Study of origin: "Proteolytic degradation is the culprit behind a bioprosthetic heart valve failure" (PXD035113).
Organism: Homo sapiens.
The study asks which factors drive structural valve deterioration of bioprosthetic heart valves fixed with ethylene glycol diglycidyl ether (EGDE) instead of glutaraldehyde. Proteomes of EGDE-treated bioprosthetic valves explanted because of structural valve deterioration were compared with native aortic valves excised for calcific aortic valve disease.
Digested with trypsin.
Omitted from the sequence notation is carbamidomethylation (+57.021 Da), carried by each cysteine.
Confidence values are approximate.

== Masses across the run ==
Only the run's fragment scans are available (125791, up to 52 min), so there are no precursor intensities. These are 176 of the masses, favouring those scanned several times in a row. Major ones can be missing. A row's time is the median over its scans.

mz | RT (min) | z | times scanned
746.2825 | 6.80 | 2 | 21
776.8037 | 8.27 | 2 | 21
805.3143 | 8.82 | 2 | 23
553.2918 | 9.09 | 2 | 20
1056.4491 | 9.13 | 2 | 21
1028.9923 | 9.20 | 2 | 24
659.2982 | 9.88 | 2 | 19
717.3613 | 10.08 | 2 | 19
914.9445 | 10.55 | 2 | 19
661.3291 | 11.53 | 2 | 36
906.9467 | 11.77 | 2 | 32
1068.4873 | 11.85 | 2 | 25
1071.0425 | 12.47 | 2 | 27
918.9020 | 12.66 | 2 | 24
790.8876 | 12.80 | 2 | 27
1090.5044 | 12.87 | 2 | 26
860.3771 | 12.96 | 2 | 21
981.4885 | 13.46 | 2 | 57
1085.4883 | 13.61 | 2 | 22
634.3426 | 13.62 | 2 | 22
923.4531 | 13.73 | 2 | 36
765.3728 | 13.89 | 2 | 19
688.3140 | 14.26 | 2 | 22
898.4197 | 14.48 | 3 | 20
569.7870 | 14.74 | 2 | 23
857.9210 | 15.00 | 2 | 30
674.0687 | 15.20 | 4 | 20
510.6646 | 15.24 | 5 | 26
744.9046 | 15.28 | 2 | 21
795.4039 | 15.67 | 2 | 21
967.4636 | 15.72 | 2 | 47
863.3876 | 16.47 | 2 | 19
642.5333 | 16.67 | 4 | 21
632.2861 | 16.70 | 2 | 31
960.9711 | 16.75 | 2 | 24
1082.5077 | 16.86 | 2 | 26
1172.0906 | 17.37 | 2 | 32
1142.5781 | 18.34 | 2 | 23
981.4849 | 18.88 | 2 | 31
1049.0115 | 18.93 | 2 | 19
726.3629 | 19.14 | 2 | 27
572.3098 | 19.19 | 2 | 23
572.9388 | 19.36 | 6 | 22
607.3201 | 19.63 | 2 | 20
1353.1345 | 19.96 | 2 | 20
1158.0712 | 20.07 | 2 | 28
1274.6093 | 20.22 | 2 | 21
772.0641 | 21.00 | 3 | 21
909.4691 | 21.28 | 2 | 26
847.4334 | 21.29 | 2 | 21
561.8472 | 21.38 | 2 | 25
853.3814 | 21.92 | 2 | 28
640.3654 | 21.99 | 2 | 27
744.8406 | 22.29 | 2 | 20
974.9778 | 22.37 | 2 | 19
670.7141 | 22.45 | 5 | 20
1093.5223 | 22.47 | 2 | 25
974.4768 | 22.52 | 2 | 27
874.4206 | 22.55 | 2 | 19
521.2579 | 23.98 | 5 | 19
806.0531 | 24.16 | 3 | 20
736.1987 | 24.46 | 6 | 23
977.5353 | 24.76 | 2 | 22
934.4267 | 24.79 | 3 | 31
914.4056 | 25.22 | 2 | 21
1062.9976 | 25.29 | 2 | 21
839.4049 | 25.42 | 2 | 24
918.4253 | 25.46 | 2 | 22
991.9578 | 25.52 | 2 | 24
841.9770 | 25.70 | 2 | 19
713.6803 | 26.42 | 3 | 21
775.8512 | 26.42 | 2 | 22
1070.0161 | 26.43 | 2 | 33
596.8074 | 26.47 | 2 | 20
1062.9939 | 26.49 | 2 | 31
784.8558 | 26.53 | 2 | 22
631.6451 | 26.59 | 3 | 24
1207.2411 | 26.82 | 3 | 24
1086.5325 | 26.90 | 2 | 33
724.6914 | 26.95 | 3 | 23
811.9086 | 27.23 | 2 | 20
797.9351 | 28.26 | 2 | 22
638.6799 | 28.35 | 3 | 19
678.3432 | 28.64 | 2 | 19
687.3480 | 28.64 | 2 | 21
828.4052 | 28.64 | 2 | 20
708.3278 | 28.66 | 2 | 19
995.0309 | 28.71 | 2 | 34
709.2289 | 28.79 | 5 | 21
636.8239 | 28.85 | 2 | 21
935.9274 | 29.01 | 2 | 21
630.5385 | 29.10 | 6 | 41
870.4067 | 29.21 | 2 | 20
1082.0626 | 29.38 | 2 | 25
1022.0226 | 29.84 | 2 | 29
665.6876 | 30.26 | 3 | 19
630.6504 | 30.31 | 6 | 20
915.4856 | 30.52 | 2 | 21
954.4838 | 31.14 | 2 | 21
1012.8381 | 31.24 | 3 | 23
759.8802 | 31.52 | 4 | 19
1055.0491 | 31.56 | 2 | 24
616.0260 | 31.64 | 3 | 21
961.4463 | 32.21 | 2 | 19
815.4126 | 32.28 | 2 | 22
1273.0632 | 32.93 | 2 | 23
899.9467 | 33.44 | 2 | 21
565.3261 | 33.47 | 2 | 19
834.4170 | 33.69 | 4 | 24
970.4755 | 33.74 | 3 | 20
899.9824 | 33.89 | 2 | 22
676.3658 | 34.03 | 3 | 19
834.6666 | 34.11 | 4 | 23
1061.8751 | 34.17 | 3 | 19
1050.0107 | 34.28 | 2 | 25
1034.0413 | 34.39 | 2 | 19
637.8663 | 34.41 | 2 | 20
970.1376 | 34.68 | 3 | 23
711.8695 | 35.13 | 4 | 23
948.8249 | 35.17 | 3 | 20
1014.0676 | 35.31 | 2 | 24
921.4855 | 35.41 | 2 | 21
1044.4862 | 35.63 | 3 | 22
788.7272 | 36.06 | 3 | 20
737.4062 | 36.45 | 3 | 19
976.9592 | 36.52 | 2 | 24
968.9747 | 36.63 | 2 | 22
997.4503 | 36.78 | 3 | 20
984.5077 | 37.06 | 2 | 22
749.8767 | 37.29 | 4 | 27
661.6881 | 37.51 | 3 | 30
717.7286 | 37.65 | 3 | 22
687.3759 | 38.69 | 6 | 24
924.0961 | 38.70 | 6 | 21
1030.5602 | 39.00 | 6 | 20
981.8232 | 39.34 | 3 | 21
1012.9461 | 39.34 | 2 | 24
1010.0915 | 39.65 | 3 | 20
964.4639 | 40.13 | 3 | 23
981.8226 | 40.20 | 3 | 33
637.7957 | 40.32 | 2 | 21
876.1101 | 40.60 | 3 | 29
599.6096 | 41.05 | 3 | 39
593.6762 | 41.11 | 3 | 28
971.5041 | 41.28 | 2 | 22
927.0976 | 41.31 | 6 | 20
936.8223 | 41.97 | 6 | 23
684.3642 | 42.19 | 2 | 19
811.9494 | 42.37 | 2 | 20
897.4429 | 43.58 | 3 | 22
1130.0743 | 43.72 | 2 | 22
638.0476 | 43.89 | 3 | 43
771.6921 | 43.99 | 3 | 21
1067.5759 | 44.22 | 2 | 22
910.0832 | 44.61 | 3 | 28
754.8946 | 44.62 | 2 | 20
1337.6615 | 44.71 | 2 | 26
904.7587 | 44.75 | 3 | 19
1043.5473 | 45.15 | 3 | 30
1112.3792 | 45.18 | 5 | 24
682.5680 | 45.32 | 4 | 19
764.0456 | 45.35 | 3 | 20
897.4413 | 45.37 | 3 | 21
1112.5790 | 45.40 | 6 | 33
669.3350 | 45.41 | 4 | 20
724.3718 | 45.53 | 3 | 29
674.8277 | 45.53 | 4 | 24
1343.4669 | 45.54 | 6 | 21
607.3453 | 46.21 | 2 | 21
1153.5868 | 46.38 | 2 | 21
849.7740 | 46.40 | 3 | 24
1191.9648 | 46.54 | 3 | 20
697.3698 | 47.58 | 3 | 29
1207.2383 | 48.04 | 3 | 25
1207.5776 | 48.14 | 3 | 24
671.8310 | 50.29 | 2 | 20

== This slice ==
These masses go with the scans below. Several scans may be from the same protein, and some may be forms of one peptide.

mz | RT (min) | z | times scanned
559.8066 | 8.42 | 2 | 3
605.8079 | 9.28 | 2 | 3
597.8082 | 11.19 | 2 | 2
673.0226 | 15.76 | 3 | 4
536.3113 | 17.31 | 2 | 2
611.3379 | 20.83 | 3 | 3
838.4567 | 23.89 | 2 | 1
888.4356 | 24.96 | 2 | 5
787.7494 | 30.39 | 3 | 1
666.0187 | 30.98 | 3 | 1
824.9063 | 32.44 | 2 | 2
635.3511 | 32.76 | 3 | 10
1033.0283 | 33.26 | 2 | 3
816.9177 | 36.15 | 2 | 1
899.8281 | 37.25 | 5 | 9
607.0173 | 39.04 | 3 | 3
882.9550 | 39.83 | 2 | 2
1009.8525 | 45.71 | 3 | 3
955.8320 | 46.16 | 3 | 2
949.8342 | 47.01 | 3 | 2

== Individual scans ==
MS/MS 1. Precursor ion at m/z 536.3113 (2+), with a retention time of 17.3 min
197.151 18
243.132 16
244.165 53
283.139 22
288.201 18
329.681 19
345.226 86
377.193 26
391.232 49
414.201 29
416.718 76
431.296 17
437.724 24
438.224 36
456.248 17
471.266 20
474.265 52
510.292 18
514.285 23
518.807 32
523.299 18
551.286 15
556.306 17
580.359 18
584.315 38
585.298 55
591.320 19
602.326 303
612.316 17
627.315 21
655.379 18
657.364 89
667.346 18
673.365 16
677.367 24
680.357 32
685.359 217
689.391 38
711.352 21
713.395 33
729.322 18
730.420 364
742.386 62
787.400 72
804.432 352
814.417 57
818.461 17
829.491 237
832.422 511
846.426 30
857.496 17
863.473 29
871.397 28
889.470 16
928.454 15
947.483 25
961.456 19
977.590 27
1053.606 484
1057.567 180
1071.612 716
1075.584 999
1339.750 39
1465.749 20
Peptide: ELVKQEGLR
ID confidence: near certain, 99%
Other possibilities: -
From: Phospholipid transfer protein (PLTP, P55058)
Fragment annotation: 288.201 (y2 +LR) | 345.226 (y3 +G) | 474.265 (y4 +E) | 602.326 (y5 +Q) | 730.420 (y6 +K) | 829.491 (y7 +V) | 243.132 (b2 +EL) | 456.248 (y4-H2O) | 584.315 (y5-H2O) | 585.298 (y5-NH3) | 713.395 (y6-NH3) | 1071.612 (precursor)

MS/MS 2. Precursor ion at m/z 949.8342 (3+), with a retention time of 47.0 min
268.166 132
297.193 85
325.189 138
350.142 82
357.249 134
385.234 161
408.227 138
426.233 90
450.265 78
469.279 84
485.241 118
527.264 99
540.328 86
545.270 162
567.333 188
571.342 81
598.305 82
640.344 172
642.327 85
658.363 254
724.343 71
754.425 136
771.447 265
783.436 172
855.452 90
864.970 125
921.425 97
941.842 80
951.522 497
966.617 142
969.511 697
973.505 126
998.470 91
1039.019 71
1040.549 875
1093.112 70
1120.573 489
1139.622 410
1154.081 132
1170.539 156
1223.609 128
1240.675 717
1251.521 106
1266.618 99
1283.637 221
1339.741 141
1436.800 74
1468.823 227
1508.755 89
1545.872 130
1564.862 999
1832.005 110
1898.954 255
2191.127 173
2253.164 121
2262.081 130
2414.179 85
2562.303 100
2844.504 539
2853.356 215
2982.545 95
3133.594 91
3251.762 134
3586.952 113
Peptide: ATLVCLISDFYPGAVTVAWKADGS(-h2o)PVK
ID confidence: toss-up, 60%
Other possibilities: ATLVCLISDFYPGAVTVAWKAD(-h2o)GSPVK (long shot, 10%); another sequence or form (long shot, 30%)
These differ only in where the modification sits.
From: Immunoglobulin lambda-1 light chain (P0DOX8) (or a close relative), if the peptide is right
Fragment annotation for the first candidate: 469.279 (y5) | 783.436 (y8 +KAD) | 969.511 (y9 +W) | 1040.549 (y10 +A) | 1139.622 (y11 +V) | 1240.675 (y12 +T) | 1339.741 (y13 +V) | 1564.862 (y16 +PGA) | 1039.019 (y20²⁺) | 2562.303 (y24) | 545.270 (b5) | 658.363 (b6 +L) | 771.447 (b7 +I) | 973.505 (b9 +SD) | 1120.573 (b10 +F) | 1283.637 (b11 +Y) | 1508.755 (b14 +PGA) | 951.522 (y9-H2O) | 855.452 (y17-H2O²⁺) | 1223.609 (y23-NH3²⁺) | 268.166 (b3-H2O) | 527.264 (b5-H2O) | 640.344 (b6-H2O) | 325.189 (PGAV internal) | 426.233 (PGAVT internal)

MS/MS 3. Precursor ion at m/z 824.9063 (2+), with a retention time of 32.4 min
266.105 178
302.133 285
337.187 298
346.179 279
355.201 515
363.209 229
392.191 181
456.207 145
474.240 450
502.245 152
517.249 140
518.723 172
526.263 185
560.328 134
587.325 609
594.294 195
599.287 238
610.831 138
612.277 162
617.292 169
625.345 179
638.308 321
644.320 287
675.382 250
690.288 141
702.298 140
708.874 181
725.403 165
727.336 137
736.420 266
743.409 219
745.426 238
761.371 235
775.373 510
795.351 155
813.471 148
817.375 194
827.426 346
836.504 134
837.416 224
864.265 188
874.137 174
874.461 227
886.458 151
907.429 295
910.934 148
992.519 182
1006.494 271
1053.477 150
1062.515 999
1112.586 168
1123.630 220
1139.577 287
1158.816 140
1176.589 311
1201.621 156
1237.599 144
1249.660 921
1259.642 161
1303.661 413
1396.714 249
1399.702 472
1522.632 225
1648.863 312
Peptide: TMLQIGVMPM(ox)LNER
ID confidence: very likely, 90%
Other possibilities: -
From: Phospholipid transfer protein (PLTP, P55058)
Fragment annotation: 775.373 (y6) | 1062.515 (y9 +GVM) | 1303.661 (y11 +QI) | 708.874 (y12²⁺ +L) | 346.179 (b3 +TML) | 474.240 (b4 +Q) | 587.325 (b5 +I) | 743.409 (b7 +GV) | 874.461 (b8 +M) | 1399.702 (y12-NH3) | 725.403 (b7-H2O)

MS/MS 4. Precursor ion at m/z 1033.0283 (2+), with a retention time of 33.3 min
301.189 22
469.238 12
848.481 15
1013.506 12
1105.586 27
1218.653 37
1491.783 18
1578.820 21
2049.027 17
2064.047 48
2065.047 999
Peptide: ASQSISSWLAWYQQKPGK
ID confidence: very likely, 90%
Other possibilities: -
From: Immunoglobulin kappa variable 1-5 (IGKV1-5, P01602)
Fragment annotation: 301.189 (y3 +PGK) | 1105.586 (y9) | 1491.783 (y12 +SWL) | 1578.820 (y13 +S) | 1013.506 (b10-H2O)

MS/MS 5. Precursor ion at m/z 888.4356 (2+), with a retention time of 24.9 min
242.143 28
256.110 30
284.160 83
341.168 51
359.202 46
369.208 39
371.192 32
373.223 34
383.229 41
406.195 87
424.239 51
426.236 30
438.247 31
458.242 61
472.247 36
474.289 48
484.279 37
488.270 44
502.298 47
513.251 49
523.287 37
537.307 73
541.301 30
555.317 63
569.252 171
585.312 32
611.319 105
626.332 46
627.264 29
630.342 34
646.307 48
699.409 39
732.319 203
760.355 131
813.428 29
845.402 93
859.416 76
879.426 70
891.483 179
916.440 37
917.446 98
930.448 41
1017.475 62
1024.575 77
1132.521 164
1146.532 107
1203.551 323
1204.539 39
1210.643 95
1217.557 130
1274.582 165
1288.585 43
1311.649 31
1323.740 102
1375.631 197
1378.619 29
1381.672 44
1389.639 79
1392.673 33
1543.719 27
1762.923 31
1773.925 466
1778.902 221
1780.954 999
Peptide: LSSVTAVDTAVYYCAR
ID confidence: very likely, 90%
Other possibilities: -
From: Immunoglobulin heavy variable 4-28 (IGHV4-28, A0A0C4DH34)
Fragment annotation: 569.252 (y4) | 732.319 (y5 +Y) | 1217.557 (y10) | 1288.585 (y11 +A) | 1389.639 (y12 +T) | 488.270 (b5) | 369.208 (b4-H2O) | 541.301 (b6-H2O) | 879.426 (precursor-H2O²⁺)

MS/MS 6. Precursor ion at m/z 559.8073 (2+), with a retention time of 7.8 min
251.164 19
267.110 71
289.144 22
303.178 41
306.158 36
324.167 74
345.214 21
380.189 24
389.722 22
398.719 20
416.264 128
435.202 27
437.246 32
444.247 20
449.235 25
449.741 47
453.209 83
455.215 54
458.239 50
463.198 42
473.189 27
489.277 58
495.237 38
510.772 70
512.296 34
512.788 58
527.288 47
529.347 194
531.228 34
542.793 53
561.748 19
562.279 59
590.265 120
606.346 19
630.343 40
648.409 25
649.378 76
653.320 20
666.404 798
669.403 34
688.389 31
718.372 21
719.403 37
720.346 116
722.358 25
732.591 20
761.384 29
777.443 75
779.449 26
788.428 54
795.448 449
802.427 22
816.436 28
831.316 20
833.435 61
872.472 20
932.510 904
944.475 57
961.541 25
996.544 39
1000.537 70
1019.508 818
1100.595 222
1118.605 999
Peptide: VSHEHLLQR
ID confidence: near certain, 99%
Other possibilities: -
From: Macrophage receptor MARCO (MARCO, Q9UEW3)
Fragment annotation: 303.178 (y2 +QR) | 416.264 (y3 +L) | 529.347 (y4 +L) | 666.404 (y5 +H) | 795.448 (y6 +E) | 932.510 (y7 +H) | 324.167 (b3 +VSH) | 453.209 (b4 +E) | 590.265 (b5 +H) | 816.436 (b7 +LL) | 649.378 (y5-NH3) | 777.443 (y6-H2O) | 458.239 (y7-NH3²⁺) | 306.158 (b3-H2O) | 435.202 (b4-H2O) | 1118.605 (precursor) | 267.110 (HE internal)

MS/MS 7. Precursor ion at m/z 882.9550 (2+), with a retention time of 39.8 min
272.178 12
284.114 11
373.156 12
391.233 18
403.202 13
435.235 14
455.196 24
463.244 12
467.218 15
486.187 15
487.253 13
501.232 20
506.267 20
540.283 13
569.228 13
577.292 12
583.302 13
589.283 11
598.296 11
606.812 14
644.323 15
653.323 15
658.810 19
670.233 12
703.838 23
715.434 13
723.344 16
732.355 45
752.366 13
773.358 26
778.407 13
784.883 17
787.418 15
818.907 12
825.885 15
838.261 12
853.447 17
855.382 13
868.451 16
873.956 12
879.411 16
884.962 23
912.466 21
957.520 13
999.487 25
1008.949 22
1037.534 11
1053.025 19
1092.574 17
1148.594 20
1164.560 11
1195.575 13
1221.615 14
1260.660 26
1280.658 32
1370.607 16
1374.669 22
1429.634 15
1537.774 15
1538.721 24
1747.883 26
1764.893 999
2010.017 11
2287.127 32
Peptide: KVYDFLSTFITSGMR
ID confidence: very likely, 90%
Other possibilities: -
From: Phospholipid transfer protein (PLTP, P55058)
Fragment annotation: 912.466 (y8) | 999.487 (y9 +S) | 1374.669 (y12 +DFL) | 818.907 (y14²⁺ +VY) | 391.233 (b3 +KVY) | 506.267 (b4 +D) | 653.323 (b5 +F) | 853.447 (b7 +LS) | 873.956 (precursor-H2O²⁺) | 1764.893 (precursor)

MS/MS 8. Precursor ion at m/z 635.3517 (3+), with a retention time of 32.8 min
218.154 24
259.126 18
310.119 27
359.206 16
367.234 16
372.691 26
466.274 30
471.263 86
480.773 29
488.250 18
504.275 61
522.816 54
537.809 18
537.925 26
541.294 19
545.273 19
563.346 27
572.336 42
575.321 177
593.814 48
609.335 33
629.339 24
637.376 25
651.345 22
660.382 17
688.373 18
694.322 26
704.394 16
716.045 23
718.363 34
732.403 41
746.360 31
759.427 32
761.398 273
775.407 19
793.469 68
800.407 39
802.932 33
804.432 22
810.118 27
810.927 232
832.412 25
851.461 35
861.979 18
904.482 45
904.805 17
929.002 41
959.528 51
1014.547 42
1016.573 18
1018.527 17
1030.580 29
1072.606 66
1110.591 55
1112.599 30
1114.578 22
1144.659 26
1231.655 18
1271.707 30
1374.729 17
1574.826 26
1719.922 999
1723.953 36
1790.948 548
Peptide: LKEASESVAALSKELEAK selected as M+1
ID confidence: long shot, 35%
Other possibilities: another sequence or form (likely, 65%)
From: Dynein axonemal heavy chain 5 (DNAH5, Q8TE73), if the peptide is right
Fragment annotation: 218.154 (y2 +AK) | 359.206 (y6²⁺) | 804.432 (y7 +S) | 1374.729 (y13) | 593.814 (b12²⁺) | 541.294 (b11-H2O²⁺) | 629.339 (precursor-NH3³⁺)

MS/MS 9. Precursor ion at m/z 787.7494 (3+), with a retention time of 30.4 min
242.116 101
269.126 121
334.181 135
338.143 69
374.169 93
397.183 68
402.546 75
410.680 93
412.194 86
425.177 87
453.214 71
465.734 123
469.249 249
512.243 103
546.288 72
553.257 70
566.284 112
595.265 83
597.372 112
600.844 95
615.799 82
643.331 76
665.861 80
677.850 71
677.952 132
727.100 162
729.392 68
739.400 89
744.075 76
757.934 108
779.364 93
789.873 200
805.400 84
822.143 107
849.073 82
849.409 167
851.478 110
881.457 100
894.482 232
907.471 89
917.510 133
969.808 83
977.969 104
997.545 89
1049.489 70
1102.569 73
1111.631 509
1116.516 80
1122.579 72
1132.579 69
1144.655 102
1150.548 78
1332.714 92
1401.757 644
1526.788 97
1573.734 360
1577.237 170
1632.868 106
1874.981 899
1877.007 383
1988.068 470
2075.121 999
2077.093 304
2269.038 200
Against scan 4, this peptide measures about 296.18 Da heavier. Moved by the same mass: scan 4's y3 to 597.372 (y6 here), y9 to 1401.757 (y12 here), y13 to 1874.981 (y16 here).
Peptide: ASQSISSWLAWYQQKPGKAPK
ID confidence: very likely, 90%
Other possibilities: -
From: Immunoglobulin kappa variable 1-5 (IGKV1-5, P01602)
Fragment annotation: 597.372 (y6) | 1144.655 (y10) | 665.861 (y11²⁺ +W) | 1401.757 (y12 +A) | 757.934 (y13²⁺ +L) | 894.482 (y15²⁺ +SW) | 1874.981 (y16 +S) | 1988.068 (y17 +I) | 2075.121 (y18 +S) | 374.169 (b4) | 269.126 (b3-H2O) | 469.249 (b5-H2O)

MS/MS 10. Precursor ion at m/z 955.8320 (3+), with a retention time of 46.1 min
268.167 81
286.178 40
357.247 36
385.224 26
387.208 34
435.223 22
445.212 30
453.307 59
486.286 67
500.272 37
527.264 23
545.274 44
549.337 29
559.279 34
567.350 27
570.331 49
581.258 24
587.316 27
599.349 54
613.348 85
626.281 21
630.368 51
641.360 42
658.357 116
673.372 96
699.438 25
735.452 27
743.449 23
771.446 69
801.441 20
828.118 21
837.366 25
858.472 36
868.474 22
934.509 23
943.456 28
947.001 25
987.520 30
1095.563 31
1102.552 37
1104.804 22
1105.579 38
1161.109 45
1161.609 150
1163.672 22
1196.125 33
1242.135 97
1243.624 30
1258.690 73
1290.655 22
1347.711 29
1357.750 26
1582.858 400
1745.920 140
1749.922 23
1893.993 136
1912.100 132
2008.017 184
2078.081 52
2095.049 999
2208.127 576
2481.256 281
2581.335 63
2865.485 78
Peptide: ATLVCLISDFYPGAVTVAWKADGSPVK
ID confidence: near certain, 99%
Other possibilities: -
From: Immunoglobulin lambda-1 light chain (P0DOX8) (or a close relative)
Fragment annotation: 801.441 (y8) | 987.520 (y9 +W) | 1258.690 (y12 +TVA) | 1357.750 (y13 +V) | 1582.858 (y16 +PGA) | 1745.920 (y17 +Y) | 947.001 (y18²⁺ +F) | 2008.017 (y19 +D) | 2095.049 (y20 +S) | 2208.127 (y21 +I) | 1161.109 (y22²⁺ +L) | 2481.256 (y23 +C) | 1290.655 (y24²⁺ +V) | 286.178 (b3 +ATL) | 545.274 (b5 +VC) | 658.357 (b6 +L) | 771.446 (b7 +I) | 858.472 (b8 +S) | 1095.563 (y21-H2O²⁺) | 268.167 (b3-H2O) | 527.264 (b5-H2O) | 1102.552 (b10-H2O) | 630.368 (a6) | 743.449 (a7) | 2865.485 (precursor) | 387.208 (CLI internal)

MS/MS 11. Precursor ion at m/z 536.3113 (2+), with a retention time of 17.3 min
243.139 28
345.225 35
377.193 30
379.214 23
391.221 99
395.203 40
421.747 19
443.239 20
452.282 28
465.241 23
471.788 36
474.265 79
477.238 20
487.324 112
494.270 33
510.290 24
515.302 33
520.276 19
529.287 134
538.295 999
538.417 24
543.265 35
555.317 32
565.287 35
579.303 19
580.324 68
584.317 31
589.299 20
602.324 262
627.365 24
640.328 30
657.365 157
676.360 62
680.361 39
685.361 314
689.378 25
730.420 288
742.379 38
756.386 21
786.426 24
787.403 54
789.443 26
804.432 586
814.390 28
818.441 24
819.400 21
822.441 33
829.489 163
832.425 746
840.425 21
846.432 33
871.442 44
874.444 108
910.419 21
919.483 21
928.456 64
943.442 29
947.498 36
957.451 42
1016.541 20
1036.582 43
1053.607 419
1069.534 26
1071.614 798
The same precursor as scan 1 and at about the same time. Recurring here: that scan's y3, y4, y5, y6 and y7.
Peptide: ELVKQEGLR
ID confidence: very likely, 90%
Other possibilities: -
From: Phospholipid transfer protein (PLTP, P55058)
Fragment annotation: 345.225 (y3 +GLR) | 474.265 (y4 +E) | 602.324 (y5 +Q) | 730.420 (y6 +K) | 829.489 (y7 +V) | 471.788 (y8²⁺ +L) | 584.317 (y5-H2O) | 452.282 (b4-H2O) | 1071.614 (precursor)

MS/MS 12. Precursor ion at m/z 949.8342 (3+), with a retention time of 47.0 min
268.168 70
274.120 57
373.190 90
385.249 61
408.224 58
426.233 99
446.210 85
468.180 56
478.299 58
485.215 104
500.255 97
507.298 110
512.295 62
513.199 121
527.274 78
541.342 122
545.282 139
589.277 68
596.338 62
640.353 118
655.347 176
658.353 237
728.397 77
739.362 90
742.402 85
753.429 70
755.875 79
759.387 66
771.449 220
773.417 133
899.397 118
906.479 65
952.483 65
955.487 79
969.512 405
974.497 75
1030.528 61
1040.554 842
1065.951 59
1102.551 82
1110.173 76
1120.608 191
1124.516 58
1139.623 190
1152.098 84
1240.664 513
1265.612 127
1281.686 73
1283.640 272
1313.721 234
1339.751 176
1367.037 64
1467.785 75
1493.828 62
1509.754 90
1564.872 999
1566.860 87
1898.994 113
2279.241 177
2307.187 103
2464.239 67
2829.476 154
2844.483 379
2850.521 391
Peptide: ATLVCLISDFYPGAVTVAWKADGS(-h2o)PVK
ID confidence: long shot, 20%
Other possibilities: ATLVCLISDFYPGAVTVAWKAD(-h2o)GSPVK (long shot, 15%); another sequence or form (likely, 65%)
These differ only in where the modification sits.
From: Immunoglobulin lambda-1 light chain (P0DOX8) (or a close relative), if the peptide is right
Fragment annotation for the first candidate: 655.347 (y7) | 969.512 (y9 +WK) | 1040.554 (y10 +A) | 1139.623 (y11 +V) | 1240.664 (y12 +T) | 1339.751 (y13 +V) | 1467.785 (y15 +GA) | 1564.872 (y16 +P) | 1152.098 (y22²⁺) | 385.249 (b4) | 545.282 (b5 +C) | 658.353 (b6 +L) | 771.449 (b7 +I) | 1283.640 (b11) | 952.483 (y9-NH3) | 1030.528 (y20-NH3²⁺) | 268.168 (b3-H2O) | 527.274 (b5-H2O) | 640.353 (b6-H2O) | 753.429 (b7-H2O) | 955.487 (b9-H2O) | 1102.551 (b10-H2O) | 1265.612 (b11-H2O) | 373.190 (LVC internal) | 426.233 (PGAVT internal) | 513.199 (SDFY internal)

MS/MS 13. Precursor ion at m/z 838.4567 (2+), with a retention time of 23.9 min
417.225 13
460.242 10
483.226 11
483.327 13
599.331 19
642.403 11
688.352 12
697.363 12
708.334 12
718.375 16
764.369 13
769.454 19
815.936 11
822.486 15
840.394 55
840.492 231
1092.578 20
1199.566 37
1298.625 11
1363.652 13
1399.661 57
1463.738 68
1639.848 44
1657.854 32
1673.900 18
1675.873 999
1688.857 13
Peptide: VLAGDKNFITAEELR
ID confidence: toss-up, 60%
Other possibilities: another sequence or form (toss-up, 40%)
From: Alpha-actinin-4 (ACTN4, O43707), if the peptide is right
Fragment annotation: 718.375 (y6) | 1092.578 (y9 +NFI) | 1463.738 (y13) | 688.352 (y12-NH3²⁺)

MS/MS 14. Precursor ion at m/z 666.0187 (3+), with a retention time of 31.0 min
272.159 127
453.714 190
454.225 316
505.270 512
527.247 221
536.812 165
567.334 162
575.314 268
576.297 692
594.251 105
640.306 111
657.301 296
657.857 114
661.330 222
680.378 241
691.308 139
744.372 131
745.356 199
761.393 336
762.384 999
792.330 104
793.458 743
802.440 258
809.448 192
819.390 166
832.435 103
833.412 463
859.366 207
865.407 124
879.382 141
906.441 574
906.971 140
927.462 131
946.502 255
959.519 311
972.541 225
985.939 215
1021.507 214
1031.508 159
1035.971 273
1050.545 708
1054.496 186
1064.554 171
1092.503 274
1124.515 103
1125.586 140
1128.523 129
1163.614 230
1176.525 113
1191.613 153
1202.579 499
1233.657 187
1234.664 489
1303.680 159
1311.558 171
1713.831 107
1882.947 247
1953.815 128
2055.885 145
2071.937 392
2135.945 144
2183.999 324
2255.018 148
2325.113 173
Peptide: LAVTTHGLPCLAWASAQ(deam)AK
ID confidence: very likely, 85%
Other possibilities: another sequence or form (long shot, 15%)
From: Prothrombin (F2, P00734)
Fragment annotation: 505.270 (y5) | 576.297 (y6 +A) | 762.384 (y7 +W) | 833.412 (y8 +A) | 946.502 (y9 +L) | 906.441 (y17²⁺) | 1882.947 (y18 +A) | 680.378 (b7) | 793.458 (b8 +L) | 1050.545 (b10 +PC) | 1163.614 (b11 +L) | 1234.664 (b12 +A) | 744.372 (y7-H2O) | 745.356 (y7-NH3) | 272.159 (AVT internal)

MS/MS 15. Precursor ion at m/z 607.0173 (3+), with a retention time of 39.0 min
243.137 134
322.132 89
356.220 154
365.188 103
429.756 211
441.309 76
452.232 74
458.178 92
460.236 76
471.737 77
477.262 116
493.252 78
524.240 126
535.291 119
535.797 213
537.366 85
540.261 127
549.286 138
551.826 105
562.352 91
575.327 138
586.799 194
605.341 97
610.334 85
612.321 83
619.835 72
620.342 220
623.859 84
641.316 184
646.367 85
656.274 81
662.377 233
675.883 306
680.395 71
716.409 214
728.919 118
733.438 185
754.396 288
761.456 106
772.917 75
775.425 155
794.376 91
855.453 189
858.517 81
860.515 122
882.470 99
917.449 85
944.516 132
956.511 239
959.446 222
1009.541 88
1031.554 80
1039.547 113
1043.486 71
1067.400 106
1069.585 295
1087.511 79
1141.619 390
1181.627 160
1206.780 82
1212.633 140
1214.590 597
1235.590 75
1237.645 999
Peptide: ILELLPALTTLTNHNR
ID confidence: near certain, 99%
Other possibilities: -
From: Fibrillin-1 (FBN1, P35555)
Fragment annotation: 540.261 (y4) | 641.316 (y5 +T) | 754.396 (y6 +L) | 855.453 (y7 +T) | 956.511 (y8 +T) | 1069.585 (y9 +L) | 535.291 (y9²⁺) | 1237.645 (y11 +PA) | 675.883 (y12²⁺ +L) | 356.220 (b3 +ILE) | 610.334 (y11-H2O²⁺)

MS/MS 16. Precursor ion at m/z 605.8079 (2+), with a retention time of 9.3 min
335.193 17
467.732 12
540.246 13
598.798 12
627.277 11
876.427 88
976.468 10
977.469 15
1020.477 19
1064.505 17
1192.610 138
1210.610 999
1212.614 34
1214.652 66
Peptide: SRVTMSVDTSK
ID confidence: very likely, 90%
Other possibilities: -
From: Immunoglobulin heavy variable 4-28 (IGHV4-28, A0A0C4DH34)
Fragment annotation: 335.193 (y3 +TSK) | 876.427 (b8) | 977.469 (b9 +T) | 1064.505 (b10 +S) | 1210.610 (precursor)

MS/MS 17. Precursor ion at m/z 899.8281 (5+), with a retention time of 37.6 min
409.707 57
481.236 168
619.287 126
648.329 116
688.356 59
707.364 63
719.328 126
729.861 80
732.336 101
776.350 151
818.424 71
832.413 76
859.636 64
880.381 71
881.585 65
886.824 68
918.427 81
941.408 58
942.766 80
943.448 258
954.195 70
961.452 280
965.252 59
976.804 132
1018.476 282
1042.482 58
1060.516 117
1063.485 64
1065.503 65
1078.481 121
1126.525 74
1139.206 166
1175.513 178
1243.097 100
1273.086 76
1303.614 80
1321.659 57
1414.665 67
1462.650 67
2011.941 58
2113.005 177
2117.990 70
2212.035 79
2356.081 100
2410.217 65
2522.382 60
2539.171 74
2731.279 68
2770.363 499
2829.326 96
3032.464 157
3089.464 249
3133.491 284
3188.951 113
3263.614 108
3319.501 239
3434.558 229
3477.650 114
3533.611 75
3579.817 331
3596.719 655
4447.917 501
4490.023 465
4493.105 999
Peptide: AQLDTKTDSTGTHSLYTTYKDYEIMFHVSTMLPYTPN(-nh3)NK
ID confidence: long shot, 15%
Other possibilities: AQLDTKTDSTGTHSLYTTYKDYEIMFHVSTMLPYTPNN(-nh3)K (long shot, 15%); another sequence or form (likely, 70%)
These differ only in where the modification sits.
From: Signal-induced proliferation-associated 1-like protein 1 (SIPA1L1, O43166), if the peptide is right
Fragment annotation for the first candidate: 719.328 (y6) | 1060.516 (y9 +MLP) | 1126.525 (y28³⁺) | 3434.558 (y29 +G) | 961.452 (b18²⁺) | 2117.990 (b37²⁺) | 1042.482 (y9-H2O) | 943.448 (b9-NH3) | 2011.941 (b35-H2O²⁺)

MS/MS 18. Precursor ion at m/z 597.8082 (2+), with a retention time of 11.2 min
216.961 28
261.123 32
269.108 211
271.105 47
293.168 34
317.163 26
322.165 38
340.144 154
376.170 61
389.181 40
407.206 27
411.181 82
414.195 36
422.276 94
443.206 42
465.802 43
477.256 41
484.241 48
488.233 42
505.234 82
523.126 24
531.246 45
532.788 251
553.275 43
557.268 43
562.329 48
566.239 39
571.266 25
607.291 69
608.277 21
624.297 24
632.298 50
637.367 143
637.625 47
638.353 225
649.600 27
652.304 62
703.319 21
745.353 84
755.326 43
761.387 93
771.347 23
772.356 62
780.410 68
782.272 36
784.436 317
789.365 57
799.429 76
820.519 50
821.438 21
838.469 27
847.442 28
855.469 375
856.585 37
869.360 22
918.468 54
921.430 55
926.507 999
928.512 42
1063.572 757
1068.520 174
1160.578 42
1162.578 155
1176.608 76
Peptide: MHAAFGGTFKK
ID confidence: near certain, 99%
Other possibilities: -
From: Phospholipid transfer protein (PLTP, P55058)
Fragment annotation: 422.276 (y3 +FKK) | 637.367 (y6 +GGT) | 784.436 (y7 +F) | 855.469 (y8 +A) | 926.507 (y9 +A) | 1063.572 (y10 +H) | 269.108 (b2 +MH) | 340.144 (b3 +A) | 411.181 (b4 +A) | 562.329 (y5-H2O) | 755.326 (b8-H2O)

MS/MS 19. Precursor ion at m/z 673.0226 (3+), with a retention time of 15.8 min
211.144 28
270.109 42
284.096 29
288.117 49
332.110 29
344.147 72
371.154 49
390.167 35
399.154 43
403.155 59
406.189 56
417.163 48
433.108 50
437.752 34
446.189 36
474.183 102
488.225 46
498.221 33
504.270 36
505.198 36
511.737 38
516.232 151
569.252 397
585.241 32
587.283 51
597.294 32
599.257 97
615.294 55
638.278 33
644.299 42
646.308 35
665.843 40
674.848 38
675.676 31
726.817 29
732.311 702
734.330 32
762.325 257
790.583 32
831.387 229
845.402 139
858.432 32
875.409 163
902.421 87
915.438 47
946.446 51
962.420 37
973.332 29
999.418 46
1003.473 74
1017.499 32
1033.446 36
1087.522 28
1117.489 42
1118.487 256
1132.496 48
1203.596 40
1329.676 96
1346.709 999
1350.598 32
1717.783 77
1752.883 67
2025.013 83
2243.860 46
Peptide: LKLSSVTAVDTAVYYCAR
ID confidence: very likely, 90%
Other possibilities: -
From: Immunoglobulin heavy variable 4-28 (IGHV4-28, A0A0C4DH34)
Fragment annotation: 406.189 (y3 +CAR) | 569.252 (y4 +Y) | 732.311 (y5 +Y) | 831.387 (y6 +V) | 902.421 (y7 +A) | 1003.473 (y8 +T) | 1118.487 (y9 +D)

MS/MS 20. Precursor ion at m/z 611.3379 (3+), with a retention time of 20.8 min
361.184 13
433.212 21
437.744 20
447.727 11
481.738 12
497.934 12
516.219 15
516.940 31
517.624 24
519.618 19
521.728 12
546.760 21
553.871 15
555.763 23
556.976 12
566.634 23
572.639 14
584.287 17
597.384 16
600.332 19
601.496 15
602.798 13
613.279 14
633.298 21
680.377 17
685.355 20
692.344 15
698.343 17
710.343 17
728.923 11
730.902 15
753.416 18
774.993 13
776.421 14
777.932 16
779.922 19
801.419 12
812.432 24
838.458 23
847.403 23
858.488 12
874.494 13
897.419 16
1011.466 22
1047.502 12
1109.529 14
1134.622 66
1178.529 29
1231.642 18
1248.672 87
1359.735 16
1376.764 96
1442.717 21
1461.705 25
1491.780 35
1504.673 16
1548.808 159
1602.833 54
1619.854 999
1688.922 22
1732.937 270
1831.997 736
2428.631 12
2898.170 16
Peptide: VLAGDKNFITAEELRR
ID confidence: near certain, 99%
Other possibilities: -
From: Alpha-actinin-4 (ACTN4, O43707)
Fragment annotation: 437.744 (y7²⁺) | 1134.622 (y9 +FI) | 1248.672 (y10 +N) | 1376.764 (y11 +K) | 1491.780 (y12 +D) | 1548.808 (y13 +G) | 516.940 (y13³⁺) | 1619.854 (y14 +A) | 1732.937 (y15 +L) | 685.355 (y5-NH3) | 1231.642 (y10-NH3) | 1359.735 (y11-NH3) | 1602.833 (y14-NH3) | 801.419 (y14-H2O²⁺) | 680.377 (b7-H2O) | 1831.997 (precursor)

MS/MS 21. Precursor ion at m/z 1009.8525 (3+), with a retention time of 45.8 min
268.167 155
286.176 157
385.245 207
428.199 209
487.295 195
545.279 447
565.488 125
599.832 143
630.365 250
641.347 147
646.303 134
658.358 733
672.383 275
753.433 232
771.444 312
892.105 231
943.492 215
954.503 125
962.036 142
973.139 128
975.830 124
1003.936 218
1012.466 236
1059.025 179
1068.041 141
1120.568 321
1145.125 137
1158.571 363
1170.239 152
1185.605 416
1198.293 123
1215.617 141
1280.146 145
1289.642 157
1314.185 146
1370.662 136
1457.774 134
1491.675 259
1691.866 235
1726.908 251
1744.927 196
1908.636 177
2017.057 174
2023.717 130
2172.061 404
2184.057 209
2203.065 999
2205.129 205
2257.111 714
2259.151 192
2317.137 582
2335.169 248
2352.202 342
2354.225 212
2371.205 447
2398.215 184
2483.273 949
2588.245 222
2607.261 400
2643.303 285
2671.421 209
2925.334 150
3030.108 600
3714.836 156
Peptide: unknown

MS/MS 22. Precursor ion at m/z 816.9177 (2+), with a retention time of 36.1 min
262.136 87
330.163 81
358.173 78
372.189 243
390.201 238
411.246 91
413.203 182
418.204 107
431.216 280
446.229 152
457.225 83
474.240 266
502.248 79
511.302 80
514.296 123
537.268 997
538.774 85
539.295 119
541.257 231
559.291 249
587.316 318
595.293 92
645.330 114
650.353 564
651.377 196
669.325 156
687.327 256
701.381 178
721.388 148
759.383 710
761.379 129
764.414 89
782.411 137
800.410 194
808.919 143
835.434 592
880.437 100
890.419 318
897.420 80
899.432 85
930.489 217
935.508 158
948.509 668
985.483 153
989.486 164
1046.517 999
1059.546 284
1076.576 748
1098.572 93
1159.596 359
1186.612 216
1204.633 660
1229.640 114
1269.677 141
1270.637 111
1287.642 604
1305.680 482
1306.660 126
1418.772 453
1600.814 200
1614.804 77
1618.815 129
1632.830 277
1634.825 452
Compared with scan 3, this peptide measures about 15.98 Da lighter. Recurring here: that scan's b4 and b5. Moved by the same mass: scan 3's y6 to 759.383, y9 to 1046.517.
Peptide: TMLQIGVMPMLNER
ID confidence: near certain, 99%
Other possibilities: -
From: Phospholipid transfer protein (PLTP, P55058)
Fragment annotation: 418.204 (y3 +NER) | 759.383 (y6 +PML) | 890.419 (y7 +M) | 989.486 (y8 +V) | 1046.517 (y9 +G) | 1159.596 (y10 +I) | 1287.642 (y11 +Q) | 474.240 (b4) | 587.316 (b5 +I) | 1270.637 (y11-NH3) | 1632.830 (precursor)

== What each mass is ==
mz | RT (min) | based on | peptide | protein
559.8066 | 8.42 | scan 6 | VSHEHLLQR | MARCO
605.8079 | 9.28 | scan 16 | SRVTMSVDTSK | IGHV4-28
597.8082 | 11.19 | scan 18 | MHAAFGGTFKK | PLTP
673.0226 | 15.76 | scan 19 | LKLSSVTAVDTAVYYCAR | IGHV4-28
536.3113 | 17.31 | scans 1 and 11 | ELVKQEGLR | PLTP
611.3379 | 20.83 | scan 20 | VLAGDKNFITAEELRR | ACTN4
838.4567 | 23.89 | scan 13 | VLAGDKNFITAEELR (uncertain) | ACTN4, if the peptide is right
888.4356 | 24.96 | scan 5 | LSSVTAVDTAVYYCAR | IGHV4-28
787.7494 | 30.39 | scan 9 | ASQSISSWLAWYQQKPGKAPK | IGKV1-5
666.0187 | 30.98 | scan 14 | LAVTTHGLPCLAWASAQ(deam)AK | F2
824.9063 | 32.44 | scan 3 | TMLQIGVMPM(ox)LNER | PLTP
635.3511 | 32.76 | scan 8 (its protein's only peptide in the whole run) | LKEASESVAALSKELEAK selected as M+1 (only a guess) | DNAH5, if the peptide is right (rests on one peptide)
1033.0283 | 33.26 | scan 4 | ASQSISSWLAWYQQKPGK | IGKV1-5
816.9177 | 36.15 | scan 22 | TMLQIGVMPMLNER | PLTP
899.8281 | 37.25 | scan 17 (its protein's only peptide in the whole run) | AQLDTKTDSTGTHSLYTTYKDYEIMFHVSTMLPYTPN(-nh3)NK (only a guess) | SIPA1L1, if the peptide is right (rests on one peptide)
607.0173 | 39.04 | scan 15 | ILELLPALTTLTNHNR | FBN1
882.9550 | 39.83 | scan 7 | KVYDFLSTFITSGMR | PLTP
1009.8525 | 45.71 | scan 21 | unlabelled | -
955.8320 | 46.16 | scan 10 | ATLVCLISDFYPGAVTVAWKADGSPVK | Immunoglobulin lambda-1 light chain (P0DOX8) (or a close relative)
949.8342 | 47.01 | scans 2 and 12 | ATLVCLISDFYPGAVTVAWKADGS(-h2o)PVK (uncertain) | Immunoglobulin lambda-1 light chain (P0DOX8) (or a close relative), if the peptide is right

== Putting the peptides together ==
- Scans 1, 3, 7, 11, 18 and 22: 4 peptides of Phospholipid transfer protein (PLTP, P55058). These scans cover residues 32-40, 153-177 and 416-429 of its 493 residues.
- Scans 4 and 9: 2 peptides of Immunoglobulin kappa variable 1-5 (IGKV1-5, P01602). These scans cover residues 47-67 of its 117 residues.
- Scans 5, 16 and 19: 3 peptides of Immunoglobulin heavy variable 4-28 (IGHV4-28, A0A0C4DH34). These scans cover residues 85-95 and 100-117 of its 117 residues.